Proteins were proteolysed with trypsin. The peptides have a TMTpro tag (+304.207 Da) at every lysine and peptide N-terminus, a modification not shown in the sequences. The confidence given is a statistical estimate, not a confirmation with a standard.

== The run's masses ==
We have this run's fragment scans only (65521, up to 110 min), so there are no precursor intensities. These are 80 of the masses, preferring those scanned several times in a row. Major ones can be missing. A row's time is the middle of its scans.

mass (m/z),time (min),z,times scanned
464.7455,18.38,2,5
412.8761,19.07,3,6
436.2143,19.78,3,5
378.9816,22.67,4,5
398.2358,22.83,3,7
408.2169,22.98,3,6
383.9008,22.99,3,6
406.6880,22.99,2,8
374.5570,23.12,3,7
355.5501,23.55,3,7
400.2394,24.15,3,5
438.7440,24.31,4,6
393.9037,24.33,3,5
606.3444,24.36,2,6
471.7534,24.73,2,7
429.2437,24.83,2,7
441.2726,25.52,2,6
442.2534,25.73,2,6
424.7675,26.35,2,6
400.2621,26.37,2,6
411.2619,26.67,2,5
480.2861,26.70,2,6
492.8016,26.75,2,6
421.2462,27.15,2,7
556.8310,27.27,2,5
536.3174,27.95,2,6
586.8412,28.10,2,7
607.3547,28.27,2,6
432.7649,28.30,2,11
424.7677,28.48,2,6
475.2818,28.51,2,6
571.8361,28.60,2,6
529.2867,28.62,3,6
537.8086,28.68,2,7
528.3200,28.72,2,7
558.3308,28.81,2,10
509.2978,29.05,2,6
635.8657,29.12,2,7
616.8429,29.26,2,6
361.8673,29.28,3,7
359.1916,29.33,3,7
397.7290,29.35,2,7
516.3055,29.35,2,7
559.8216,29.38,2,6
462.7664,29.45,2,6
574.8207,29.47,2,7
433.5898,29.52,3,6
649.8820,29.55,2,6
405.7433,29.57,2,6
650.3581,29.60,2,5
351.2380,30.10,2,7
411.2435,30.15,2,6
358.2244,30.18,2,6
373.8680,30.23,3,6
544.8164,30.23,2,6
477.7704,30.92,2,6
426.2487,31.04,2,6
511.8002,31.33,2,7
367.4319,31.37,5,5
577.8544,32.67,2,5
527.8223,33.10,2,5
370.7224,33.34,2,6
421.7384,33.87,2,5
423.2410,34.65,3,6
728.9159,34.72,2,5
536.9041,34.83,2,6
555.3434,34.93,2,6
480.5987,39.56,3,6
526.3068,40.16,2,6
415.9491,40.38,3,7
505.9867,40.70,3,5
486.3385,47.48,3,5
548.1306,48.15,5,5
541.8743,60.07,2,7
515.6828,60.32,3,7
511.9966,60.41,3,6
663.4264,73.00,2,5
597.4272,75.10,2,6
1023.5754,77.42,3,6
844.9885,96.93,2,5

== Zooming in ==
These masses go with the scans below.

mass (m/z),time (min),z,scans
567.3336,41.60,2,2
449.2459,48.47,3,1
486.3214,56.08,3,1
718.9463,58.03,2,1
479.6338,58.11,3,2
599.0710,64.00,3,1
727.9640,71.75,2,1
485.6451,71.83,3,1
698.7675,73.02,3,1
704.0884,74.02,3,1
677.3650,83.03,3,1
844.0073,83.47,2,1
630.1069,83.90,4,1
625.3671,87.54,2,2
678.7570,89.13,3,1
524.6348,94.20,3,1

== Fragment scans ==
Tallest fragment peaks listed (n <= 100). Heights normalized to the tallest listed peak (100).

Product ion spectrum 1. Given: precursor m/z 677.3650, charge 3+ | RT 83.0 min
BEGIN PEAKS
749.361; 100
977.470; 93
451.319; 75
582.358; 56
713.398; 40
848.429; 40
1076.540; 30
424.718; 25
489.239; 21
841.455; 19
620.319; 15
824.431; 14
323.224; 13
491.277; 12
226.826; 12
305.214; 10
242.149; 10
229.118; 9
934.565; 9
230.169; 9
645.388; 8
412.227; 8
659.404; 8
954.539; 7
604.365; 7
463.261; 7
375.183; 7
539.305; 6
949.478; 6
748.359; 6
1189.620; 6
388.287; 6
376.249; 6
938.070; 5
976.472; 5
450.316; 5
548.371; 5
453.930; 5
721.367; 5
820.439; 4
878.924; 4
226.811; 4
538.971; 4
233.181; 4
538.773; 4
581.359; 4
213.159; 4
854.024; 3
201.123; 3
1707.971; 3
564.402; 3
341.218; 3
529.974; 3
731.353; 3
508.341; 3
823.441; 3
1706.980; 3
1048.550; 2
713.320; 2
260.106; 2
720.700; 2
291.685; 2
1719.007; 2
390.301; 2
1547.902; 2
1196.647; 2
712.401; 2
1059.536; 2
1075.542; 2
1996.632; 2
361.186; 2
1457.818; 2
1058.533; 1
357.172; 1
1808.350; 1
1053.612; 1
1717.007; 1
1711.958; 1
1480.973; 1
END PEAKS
Leading candidate: ADEEVEVLQMMK - 0.99
Explained peaks: [(201.123, "int(EV-CO)"), (213.159, "int(VL)"), (229.118, "int(EV)"), (242.149, "int(LQ)"), (260.106, "int(QM)"), (291.685, "y2²⁺"), (305.214, "cleaved tag"), (341.218, "int(VLQ)"), (376.249, "b1"), (451.319, "y1"), (491.277, "b2"), (582.358, "y2"), (620.319, "b3"), (713.398, "y3"), (721.367, "a4"), (731.353, "b4-H2O"), (749.361, "b4"), (820.439, "a5"), (823.441, "y4-H2O"), (824.431, "y4-NH3"), (841.455, "y4"), (848.429, "b5"), (949.478, "a6"), (954.539, "y5"), (977.470, "b6"), (1048.550, "a7"), (1053.612, "y6"), (1058.533, "b7-H2O"), (1059.536, "b7-H2O+i"), (1076.540, "b7"), (1189.620, "b8")]

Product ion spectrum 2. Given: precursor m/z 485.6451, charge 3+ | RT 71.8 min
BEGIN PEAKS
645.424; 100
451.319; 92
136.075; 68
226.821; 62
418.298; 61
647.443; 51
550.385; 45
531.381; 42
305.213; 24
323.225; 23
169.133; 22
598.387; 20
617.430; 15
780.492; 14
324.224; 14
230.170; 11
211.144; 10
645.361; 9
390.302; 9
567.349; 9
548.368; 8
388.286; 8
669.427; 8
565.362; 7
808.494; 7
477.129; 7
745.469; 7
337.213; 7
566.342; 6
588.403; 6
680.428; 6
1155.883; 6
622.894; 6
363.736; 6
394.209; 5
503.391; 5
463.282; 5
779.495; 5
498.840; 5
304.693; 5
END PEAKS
Leading candidate: LLNYPVK - 0.98
Explained peaks: [(136.075, "imm. Y"), (305.213, "cleaved tag"), (324.224, "y3²⁺"), (390.302, "a1"), (418.298, "b1"), (451.319, "y1"), (503.391, "a2"), (531.381, "b2"), (550.385, "y2"), (617.430, "a3"), (645.424, "b3"), (647.443, "y3"), (780.492, "a4"), (808.494, "b4")]

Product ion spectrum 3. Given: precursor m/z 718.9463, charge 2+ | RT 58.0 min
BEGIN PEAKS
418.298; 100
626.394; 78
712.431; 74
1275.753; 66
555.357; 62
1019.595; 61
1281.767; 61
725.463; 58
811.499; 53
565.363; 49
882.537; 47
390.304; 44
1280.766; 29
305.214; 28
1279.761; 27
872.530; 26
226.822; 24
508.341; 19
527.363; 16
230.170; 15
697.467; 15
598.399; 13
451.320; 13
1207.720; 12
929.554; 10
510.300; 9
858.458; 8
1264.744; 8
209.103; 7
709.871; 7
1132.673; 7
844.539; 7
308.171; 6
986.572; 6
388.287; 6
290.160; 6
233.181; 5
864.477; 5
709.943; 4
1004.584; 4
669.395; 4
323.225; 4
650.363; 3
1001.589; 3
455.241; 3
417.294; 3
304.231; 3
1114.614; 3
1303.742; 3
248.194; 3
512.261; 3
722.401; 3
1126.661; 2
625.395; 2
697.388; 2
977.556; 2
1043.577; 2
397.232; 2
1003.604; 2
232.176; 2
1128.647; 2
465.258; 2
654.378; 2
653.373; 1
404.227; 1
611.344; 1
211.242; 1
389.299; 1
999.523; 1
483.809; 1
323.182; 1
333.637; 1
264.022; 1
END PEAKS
Leading candidate: IHAVFGGK - 0.99
Explained peaks: [(209.103, "int(HA)"), (305.214, "cleaved tag"), (308.171, "int(HAV)"), (390.304, "a1"), (418.298, "b1"), (451.320, "y1"), (455.241, "int(HAVF)"), (508.341, "y2"), (510.300, "y7²⁺"), (527.363, "a2"), (555.357, "b2"), (565.363, "y3"), (598.399, "a3"), (626.394, "b3"), (697.467, "a4"), (709.943, "precursor-H2O²⁺"), (712.431, "y4"), (725.463, "b4"), (811.499, "y5"), (844.539, "a5"), (872.530, "b5"), (882.537, "y6"), (929.554, "b6"), (986.572, "b7"), (1019.595, "y7")]

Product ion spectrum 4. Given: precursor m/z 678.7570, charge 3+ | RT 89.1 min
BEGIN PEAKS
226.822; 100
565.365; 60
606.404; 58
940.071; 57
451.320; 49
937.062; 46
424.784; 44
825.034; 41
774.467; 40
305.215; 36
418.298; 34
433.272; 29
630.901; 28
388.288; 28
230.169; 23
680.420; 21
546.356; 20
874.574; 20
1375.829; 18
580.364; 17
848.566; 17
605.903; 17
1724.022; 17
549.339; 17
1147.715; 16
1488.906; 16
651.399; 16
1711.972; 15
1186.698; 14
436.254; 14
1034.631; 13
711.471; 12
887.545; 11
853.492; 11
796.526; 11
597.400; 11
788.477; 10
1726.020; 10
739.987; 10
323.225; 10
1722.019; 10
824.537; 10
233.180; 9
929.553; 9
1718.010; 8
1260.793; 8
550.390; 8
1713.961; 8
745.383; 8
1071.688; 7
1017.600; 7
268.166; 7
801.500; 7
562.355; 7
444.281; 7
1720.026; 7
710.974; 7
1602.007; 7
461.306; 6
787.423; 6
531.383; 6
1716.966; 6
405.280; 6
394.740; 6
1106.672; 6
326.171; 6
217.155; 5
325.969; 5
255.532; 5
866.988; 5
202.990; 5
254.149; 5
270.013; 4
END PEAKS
Leading candidate: QILDLLADIQKR - 0.99
Explained peaks: [(305.215, "cleaved tag"), (405.280, "a1"), (424.784, "y4²⁺"), (433.272, "b1"), (546.356, "b2"), (630.901, "y8²⁺"), (774.467, "b4"), (801.500, "y11²⁺"), (848.566, "y4"), (887.545, "b5"), (1017.600, "y6-NH3"), (1034.631, "y6"), (1147.715, "y7"), (1186.698, "b8"), (1260.793, "y8"), (1375.829, "y9"), (1488.906, "y10"), (1602.007, "y11")]

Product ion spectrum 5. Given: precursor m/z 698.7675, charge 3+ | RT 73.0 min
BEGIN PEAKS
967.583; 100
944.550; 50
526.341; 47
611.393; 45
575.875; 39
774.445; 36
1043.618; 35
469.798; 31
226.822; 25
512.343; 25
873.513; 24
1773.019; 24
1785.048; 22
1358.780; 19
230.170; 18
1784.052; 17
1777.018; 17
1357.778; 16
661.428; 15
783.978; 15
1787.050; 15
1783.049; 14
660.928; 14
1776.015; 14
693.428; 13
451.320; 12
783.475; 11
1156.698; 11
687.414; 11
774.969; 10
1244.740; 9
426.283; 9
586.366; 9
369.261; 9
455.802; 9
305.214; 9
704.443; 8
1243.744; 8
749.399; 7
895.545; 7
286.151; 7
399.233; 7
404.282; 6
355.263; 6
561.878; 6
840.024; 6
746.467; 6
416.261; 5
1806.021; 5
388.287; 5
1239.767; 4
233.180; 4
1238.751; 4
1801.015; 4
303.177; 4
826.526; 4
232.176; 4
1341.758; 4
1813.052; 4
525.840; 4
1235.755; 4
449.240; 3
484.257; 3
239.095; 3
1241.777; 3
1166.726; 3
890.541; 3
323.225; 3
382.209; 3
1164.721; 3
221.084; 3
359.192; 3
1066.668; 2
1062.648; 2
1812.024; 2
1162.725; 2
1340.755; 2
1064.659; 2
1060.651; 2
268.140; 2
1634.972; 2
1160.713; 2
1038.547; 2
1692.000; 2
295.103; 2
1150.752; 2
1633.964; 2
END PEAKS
Leading candidate: KNSLVAVSTGLLQR - 0.99
Explained peaks: [(286.151, "y2-NH3"), (303.177, "y2"), (305.214, "cleaved tag"), (359.192, "int(AVST)"), (369.261, "b1²⁺"), (399.233, "y3-NH3"), (416.261, "y3"), (426.283, "b2²⁺"), (469.798, "b3²⁺"), (526.341, "b4²⁺"), (575.875, "b5²⁺"), (586.366, "y5"), (611.393, "b6²⁺"), (660.928, "b7²⁺"), (661.428, "b7²⁺+i"), (687.414, "y6"), (704.443, "b8²⁺"), (774.445, "y7"), (774.969, "b10-NH3²⁺"), (783.475, "b10²⁺"), (783.978, "b10²⁺+i"), (840.024, "b11²⁺"), (873.513, "y8"), (944.550, "y9"), (1043.618, "y10"), (1150.752, "b5"), (1156.698, "y11"), (1243.744, "y12"), (1244.740, "y12+i"), (1340.755, "y13-NH3"), (1357.778, "y13"), (1358.780, "y13+i")]

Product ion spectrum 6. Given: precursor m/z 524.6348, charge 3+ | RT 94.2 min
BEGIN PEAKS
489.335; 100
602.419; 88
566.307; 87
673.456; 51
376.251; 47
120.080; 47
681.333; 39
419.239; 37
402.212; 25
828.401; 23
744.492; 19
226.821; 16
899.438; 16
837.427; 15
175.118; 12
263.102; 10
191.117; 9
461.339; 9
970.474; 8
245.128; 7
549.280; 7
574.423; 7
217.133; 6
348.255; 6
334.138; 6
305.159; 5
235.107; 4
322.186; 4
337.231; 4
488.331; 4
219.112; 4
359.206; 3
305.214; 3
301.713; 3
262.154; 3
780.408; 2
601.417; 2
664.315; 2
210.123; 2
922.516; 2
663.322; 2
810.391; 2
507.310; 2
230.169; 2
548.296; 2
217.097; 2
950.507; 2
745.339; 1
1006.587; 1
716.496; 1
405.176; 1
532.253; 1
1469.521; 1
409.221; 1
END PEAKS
Leading candidate: ALLAAFDFPFR - 0.99
Explained peaks: [(120.080, "imm. F"), (175.118, "y1"), (191.117, "int(AF-CO)"), (210.123, "y3²⁺"), (217.133, "int(FP-CO)"), (219.112, "int(AF)"), (235.107, "int(FD-CO)"), (245.128, "int(FP)"), (263.102, "int(FD)"), (305.159, "y2-NH3"), (305.214, "cleaved tag"), (322.186, "y2"), (334.138, "int(AFD)"), (348.255, "a1"), (376.251, "b1"), (402.212, "y3-NH3"), (405.176, "int(AAFD)"), (419.239, "y3"), (461.339, "a2"), (489.335, "b2"), (548.296, "y4-H2O"), (549.280, "y4-NH3"), (566.307, "y4"), (574.423, "a3"), (602.419, "b3"), (663.322, "y5-H2O"), (673.456, "b4"), (681.333, "y5"), (716.496, "a5"), (744.492, "b5"), (810.391, "y6-H2O"), (828.401, "y6"), (899.438, "y7"), (970.474, "y8"), (1006.587, "b7")]

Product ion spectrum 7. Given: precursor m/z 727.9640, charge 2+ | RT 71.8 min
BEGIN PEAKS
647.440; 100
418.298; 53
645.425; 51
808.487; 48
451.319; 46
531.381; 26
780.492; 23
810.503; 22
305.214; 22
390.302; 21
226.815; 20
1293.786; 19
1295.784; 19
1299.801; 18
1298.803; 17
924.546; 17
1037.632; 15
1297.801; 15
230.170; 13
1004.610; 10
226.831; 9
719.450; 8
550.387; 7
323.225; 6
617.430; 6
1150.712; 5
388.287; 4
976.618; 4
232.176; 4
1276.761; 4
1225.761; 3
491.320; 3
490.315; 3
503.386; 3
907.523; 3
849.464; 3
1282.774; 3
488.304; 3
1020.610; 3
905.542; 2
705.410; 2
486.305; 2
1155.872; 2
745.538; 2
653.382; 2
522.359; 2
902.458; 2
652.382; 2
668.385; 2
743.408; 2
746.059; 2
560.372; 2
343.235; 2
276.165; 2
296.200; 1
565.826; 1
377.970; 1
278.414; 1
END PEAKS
Same neutral mass as scan 2, in a different charge state and at about the same time. Recurring here: that scan's b1, b2, b3, b4, y1, y2 and y3.
Leading candidate: LLNYPVK - 0.99
Explained peaks: [(305.214, "cleaved tag"), (390.302, "a1"), (418.298, "b1"), (451.319, "y1"), (503.386, "a2"), (531.381, "b2"), (550.387, "y2"), (617.430, "a3"), (645.425, "b3"), (647.440, "y3"), (719.450, "precursor-NH3²⁺"), (780.492, "a4"), (808.487, "b4"), (810.503, "y4"), (905.542, "b5"), (907.523, "y5-NH3"), (924.546, "y5"), (976.618, "a6"), (1004.610, "b6"), (1020.610, "y6-NH3"), (1037.632, "y6")]

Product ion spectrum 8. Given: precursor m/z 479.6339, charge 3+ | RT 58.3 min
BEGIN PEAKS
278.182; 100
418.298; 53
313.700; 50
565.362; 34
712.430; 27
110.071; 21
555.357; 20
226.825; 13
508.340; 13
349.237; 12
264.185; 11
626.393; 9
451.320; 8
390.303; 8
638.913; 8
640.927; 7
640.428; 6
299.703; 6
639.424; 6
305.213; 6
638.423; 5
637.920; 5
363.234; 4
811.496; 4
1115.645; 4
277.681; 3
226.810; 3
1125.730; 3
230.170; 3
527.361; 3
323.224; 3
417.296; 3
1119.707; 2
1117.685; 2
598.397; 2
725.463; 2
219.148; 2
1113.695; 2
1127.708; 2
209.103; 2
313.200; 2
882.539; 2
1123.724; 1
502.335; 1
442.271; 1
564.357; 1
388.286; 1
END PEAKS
Same neutral mass as scan 3, at another charge and at about the same time. Shared peaks include that scan's b3, b4, y1, y2, y3, y4, y5 and y6.
Leading candidate: IHAVFGGK - 0.99
Explained peaks: [(110.071, "imm. H"), (209.103, "int(HA)"), (278.182, "b2²⁺"), (305.213, "cleaved tag"), (313.700, "b3²⁺"), (363.234, "b4²⁺"), (390.303, "a1"), (418.298, "b1"), (451.320, "y1"), (508.340, "y2"), (527.361, "a2"), (555.357, "b2"), (565.362, "y3"), (598.397, "a3"), (626.393, "b3"), (712.430, "y4"), (725.463, "b4"), (811.496, "y5"), (882.539, "y6")]

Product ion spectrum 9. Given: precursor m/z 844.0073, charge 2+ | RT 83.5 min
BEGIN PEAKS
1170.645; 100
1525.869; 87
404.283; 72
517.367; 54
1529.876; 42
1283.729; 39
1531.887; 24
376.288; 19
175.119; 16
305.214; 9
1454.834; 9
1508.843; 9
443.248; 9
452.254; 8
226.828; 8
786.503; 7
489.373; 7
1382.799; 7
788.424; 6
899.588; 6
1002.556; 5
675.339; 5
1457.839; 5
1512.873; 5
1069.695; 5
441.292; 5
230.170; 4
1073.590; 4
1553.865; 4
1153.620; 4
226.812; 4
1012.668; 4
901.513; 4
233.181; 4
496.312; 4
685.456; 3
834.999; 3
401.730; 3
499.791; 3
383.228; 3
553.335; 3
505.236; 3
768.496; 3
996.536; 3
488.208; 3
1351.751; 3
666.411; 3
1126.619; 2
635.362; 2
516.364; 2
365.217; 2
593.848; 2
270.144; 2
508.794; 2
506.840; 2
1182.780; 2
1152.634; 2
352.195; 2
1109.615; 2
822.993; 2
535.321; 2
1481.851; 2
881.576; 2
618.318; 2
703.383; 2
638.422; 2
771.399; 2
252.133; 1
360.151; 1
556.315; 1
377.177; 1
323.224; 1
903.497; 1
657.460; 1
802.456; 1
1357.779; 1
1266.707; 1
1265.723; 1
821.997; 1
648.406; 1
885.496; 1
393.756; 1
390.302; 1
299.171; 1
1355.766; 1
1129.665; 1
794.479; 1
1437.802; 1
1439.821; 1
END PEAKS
Leading candidate: VIPATILGIQSDR - 0.99
Explained peaks: [(175.119, "y1"), (252.133, "int(PAT-H2O)"), (270.144, "int(PAT)"), (299.171, "int(GIQ)"), (305.214, "cleaved tag"), (360.151, "y3-NH3"), (376.288, "a1"), (377.177, "y3"), (383.228, "int(IPAT)"), (404.283, "b1"), (488.208, "y4-NH3"), (489.373, "a2"), (496.312, "int(PATIL)"), (505.236, "y4"), (517.367, "b2"), (553.335, "int(PATILG)"), (618.318, "y5"), (657.460, "a4"), (675.339, "y6"), (685.456, "b4"), (768.496, "b5-H2O"), (771.399, "y7-NH3"), (786.503, "b5"), (788.424, "y7"), (834.999, "precursor-H2O²⁺"), (881.576, "b6-H2O"), (899.588, "b6"), (901.513, "y8"), (1002.556, "y9"), (1012.668, "b7"), (1069.695, "b8"), (1073.590, "y10"), (1152.634, "y11-H2O"), (1153.620, "y11-NH3"), (1170.645, "y11"), (1182.780, "b9"), (1265.723, "y12-H2O"), (1266.707, "y12-NH3"), (1283.729, "y12")]

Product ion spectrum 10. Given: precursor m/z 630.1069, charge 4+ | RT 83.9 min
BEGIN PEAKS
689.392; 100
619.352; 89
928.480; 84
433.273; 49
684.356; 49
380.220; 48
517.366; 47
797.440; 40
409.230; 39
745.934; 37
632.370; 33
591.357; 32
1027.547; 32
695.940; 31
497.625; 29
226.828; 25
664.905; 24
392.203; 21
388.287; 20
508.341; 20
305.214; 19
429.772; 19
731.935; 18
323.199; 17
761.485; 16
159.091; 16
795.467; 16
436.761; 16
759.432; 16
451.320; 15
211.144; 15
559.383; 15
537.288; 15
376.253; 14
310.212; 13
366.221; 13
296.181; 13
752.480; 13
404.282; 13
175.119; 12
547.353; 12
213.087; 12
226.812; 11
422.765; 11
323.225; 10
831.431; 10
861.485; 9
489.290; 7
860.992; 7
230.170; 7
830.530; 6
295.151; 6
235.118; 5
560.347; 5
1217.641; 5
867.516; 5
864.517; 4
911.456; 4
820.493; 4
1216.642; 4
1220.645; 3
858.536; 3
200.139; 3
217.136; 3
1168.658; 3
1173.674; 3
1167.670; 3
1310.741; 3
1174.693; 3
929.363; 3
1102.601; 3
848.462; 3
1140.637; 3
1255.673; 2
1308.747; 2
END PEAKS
Leading candidate: AGWPDKNLVMLFQPHR - 0.99
Explained peaks: [(159.091, "imm. W"), (175.119, "y1"), (213.087, "int(PD)"), (235.118, "int(PH)"), (295.151, "y2-NH3"), (305.214, "cleaved tag"), (376.253, "b1"), (392.203, "y3-NH3"), (409.230, "y3"), (433.273, "b2"), (537.288, "y4"), (547.353, "int(KN)"), (591.357, "a3"), (619.352, "b3"), (632.370, "b6²⁺"), (684.356, "y5"), (689.392, "b7²⁺"), (745.934, "b8²⁺"), (759.432, "int(PDKN)"), (795.467, "b9²⁺"), (797.440, "y6"), (831.431, "b5"), (860.992, "b10²⁺"), (911.456, "y7-NH3"), (928.480, "y7"), (1027.547, "y8"), (1140.637, "y9")]

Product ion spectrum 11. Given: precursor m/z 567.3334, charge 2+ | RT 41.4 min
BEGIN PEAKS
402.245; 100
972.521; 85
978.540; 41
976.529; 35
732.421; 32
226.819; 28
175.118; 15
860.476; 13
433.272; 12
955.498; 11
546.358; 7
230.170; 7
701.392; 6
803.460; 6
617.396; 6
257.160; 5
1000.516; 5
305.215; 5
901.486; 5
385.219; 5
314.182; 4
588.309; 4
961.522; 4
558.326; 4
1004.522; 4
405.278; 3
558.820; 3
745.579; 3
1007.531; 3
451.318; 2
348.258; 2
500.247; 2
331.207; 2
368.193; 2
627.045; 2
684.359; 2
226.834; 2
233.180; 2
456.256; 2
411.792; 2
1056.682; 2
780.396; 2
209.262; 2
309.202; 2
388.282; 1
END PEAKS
Leading candidate: QLADAGVR - 0.99
Explained peaks: [(175.118, "y1"), (257.160, "y2-NH3"), (305.215, "cleaved tag"), (314.182, "y3-NH3"), (331.207, "y3"), (385.219, "y4-NH3"), (402.245, "y4"), (405.278, "a1"), (433.272, "b1"), (500.247, "y5-NH3"), (546.358, "b2"), (558.326, "precursor-H2O²⁺"), (558.820, "precursor-NH3²⁺"), (588.309, "y6"), (617.396, "b3"), (684.359, "y7-NH3"), (701.392, "y7"), (732.421, "b4"), (803.460, "b5"), (860.476, "b6")]

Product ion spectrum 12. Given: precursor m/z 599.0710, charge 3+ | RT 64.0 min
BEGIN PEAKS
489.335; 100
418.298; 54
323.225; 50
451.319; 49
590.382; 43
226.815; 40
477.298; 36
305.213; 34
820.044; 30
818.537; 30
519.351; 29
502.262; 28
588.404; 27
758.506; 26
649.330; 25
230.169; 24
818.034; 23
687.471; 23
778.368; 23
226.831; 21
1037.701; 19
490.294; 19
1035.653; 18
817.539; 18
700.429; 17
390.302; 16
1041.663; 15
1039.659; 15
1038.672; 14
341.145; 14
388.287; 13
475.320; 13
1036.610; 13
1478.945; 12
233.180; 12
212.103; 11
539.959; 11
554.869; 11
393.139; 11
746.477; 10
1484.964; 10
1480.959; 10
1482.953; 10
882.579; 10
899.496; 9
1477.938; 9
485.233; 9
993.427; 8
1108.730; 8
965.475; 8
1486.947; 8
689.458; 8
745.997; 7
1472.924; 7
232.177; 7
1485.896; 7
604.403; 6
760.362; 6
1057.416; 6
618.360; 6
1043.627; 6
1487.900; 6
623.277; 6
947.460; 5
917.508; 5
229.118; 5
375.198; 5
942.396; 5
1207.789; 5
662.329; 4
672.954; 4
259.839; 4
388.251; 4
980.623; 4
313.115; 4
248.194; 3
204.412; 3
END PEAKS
Leading candidate: LGLVAPGKK - 0.99
Explained peaks: [(305.213, "cleaved tag"), (390.302, "a1"), (418.298, "b1"), (451.319, "y1"), (475.320, "b2"), (519.351, "y4²⁺"), (554.869, "y5²⁺"), (588.404, "b3"), (604.403, "y6²⁺"), (687.471, "b4"), (689.458, "y8²⁺"), (758.506, "b5"), (1037.701, "y4"), (1108.730, "y5"), (1207.789, "y6")]

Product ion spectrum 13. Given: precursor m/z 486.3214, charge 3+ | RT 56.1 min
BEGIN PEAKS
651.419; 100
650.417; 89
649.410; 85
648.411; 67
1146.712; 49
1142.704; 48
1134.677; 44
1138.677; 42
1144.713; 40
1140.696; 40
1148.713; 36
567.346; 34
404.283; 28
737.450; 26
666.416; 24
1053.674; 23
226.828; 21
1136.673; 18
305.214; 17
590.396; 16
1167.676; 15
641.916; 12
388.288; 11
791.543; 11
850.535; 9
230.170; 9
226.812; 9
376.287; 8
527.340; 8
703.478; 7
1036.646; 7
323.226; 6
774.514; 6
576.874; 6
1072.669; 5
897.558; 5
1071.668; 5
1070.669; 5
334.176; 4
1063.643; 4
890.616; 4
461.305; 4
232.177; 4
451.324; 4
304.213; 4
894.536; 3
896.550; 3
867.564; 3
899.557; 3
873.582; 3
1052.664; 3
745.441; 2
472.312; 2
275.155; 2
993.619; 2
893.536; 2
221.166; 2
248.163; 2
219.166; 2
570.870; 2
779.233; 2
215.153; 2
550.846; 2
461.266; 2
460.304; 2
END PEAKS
Leading candidate: VYVAIKR - 0.99
Explained peaks: [(304.213, "y2²⁺"), (305.214, "cleaved tag"), (334.176, "int(YVA)"), (376.287, "a1"), (404.283, "b1"), (527.340, "y6²⁺"), (567.346, "b2"), (590.396, "y2-NH3"), (641.916, "b6²⁺"), (666.416, "b3"), (703.478, "y3-NH3"), (737.450, "b4"), (774.514, "y4-NH3"), (791.543, "y4"), (850.535, "b5"), (873.582, "y5-NH3"), (890.616, "y5"), (1036.646, "y6-NH3"), (1053.674, "y6")]

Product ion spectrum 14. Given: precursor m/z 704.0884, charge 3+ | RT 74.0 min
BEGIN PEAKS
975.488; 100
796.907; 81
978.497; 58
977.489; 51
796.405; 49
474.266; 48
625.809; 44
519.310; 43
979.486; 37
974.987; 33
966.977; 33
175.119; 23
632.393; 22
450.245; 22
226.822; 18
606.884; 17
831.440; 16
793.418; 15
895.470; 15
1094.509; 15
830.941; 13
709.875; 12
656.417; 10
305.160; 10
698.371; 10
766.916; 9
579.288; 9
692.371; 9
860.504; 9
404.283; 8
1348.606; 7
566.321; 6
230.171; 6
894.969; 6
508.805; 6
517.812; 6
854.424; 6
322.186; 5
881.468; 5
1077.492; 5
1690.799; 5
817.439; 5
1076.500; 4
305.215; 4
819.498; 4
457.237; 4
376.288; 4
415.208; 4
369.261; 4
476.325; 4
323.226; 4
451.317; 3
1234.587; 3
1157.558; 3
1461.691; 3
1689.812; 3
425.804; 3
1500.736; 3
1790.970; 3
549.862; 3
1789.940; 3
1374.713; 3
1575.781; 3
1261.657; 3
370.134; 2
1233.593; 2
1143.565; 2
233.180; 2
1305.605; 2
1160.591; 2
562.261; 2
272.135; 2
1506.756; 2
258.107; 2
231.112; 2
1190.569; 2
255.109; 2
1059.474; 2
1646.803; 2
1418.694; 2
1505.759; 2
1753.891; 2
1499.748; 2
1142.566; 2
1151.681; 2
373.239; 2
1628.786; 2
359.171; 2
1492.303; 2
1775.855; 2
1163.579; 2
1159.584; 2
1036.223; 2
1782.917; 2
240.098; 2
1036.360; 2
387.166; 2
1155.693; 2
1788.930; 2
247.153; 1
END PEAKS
Leading candidate: KITFNVIPDPTTR - 0.90
Explained peaks: [(175.119, "y1"), (305.215, "cleaved tag"), (369.261, "b1²⁺"), (425.804, "b2²⁺"), (457.237, "y4-NH3"), (474.266, "y4"), (476.325, "b3²⁺"), (549.862, "b4²⁺"), (606.884, "b5²⁺"), (656.417, "b6²⁺"), (881.468, "y8-NH3")]
Probable second peptide in the scan: VDLLDRDGETLEQFR/3 at m/z 704.04, with y2 322.186, y3 450.245, b2 519.310, y4 579.288, b3 632.393, y5 692.371, y6 793.418, b5 860.504, y8 979.486, y9 1094.509, b13 1788.930

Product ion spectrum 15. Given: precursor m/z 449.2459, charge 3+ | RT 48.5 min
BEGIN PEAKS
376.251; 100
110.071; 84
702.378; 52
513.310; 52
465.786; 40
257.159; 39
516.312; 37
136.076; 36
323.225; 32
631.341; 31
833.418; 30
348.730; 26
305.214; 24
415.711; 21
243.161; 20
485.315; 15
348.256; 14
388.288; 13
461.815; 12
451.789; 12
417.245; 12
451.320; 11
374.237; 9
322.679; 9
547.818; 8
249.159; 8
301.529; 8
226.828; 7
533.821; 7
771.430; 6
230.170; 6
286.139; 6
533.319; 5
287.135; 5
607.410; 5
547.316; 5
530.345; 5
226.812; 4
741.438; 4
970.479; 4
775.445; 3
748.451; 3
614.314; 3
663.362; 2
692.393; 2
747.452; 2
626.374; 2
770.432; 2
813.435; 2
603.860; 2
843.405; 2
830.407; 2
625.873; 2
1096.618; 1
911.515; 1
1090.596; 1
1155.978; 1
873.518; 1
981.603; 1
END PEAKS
Leading candidate: AHMADVLER - 0.99
Explained peaks: [(110.071, "imm. H"), (257.159, "b2²⁺"), (286.139, "int(ADV)"), (287.135, "y2-NH3"), (305.214, "cleaved tag"), (322.679, "b3²⁺"), (348.256, "a1"), (376.251, "b1"), (415.711, "b5²⁺"), (417.245, "y3"), (485.315, "a2"), (513.310, "b2"), (516.312, "y4"), (614.314, "y5-NH3"), (631.341, "y5"), (702.378, "y6"), (830.407, "b5"), (833.418, "y7"), (970.479, "y8")]

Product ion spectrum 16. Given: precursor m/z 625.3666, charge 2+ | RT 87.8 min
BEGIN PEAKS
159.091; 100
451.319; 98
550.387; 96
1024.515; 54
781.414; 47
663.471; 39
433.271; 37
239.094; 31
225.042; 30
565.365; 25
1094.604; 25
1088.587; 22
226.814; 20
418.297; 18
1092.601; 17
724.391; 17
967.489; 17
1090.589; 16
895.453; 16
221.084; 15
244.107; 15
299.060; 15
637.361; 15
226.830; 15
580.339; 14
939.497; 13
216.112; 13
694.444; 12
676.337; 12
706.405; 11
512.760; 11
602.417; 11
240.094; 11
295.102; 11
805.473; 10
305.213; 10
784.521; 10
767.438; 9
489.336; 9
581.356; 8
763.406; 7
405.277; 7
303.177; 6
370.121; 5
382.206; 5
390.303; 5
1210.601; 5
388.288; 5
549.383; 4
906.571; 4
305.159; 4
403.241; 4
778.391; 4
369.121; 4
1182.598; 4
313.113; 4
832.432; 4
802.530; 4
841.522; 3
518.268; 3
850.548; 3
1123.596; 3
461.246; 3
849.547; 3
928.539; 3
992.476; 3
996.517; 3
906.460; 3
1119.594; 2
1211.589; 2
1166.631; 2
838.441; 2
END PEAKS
Leading candidate: LYLFSFR - 0.90
Explained peaks: [(305.159, "y2-NH3"), (305.213, "cleaved tag"), (390.303, "a1"), (418.297, "b1"), (581.356, "b2"), (694.444, "b3"), (832.432, "y6"), (841.522, "b4"), (928.539, "b5")]
Probable second peptide in the scan: QFGSGWGWLVK/3 at m/z 625.02, with y1 451.319, y2 550.387, b2 580.339, b3 637.361, y3 663.471, b4 724.391, b5 781.414, y4 849.547, y5 906.571, b6 967.489, b7 1024.515

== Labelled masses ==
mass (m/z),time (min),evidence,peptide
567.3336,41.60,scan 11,QLADAGVR
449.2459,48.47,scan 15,AHMADVLER
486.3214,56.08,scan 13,VYVAIKR
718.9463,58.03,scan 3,IHAVFGGK
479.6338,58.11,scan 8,IHAVFGGK
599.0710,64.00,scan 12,LGLVAPGKK
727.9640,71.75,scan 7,LLNYPVK
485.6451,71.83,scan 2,LLNYPVK
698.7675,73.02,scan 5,KNSLVAVSTGLLQR
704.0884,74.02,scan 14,KITFNVIPDPTTR
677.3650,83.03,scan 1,ADEEVEVLQMMK
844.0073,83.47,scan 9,VIPATILGIQSDR
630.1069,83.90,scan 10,AGWPDKNLVMLFQPHR
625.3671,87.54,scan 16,LYLFSFR
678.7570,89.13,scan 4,QILDLLADIQKR
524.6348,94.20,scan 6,ALLAAFDFPFR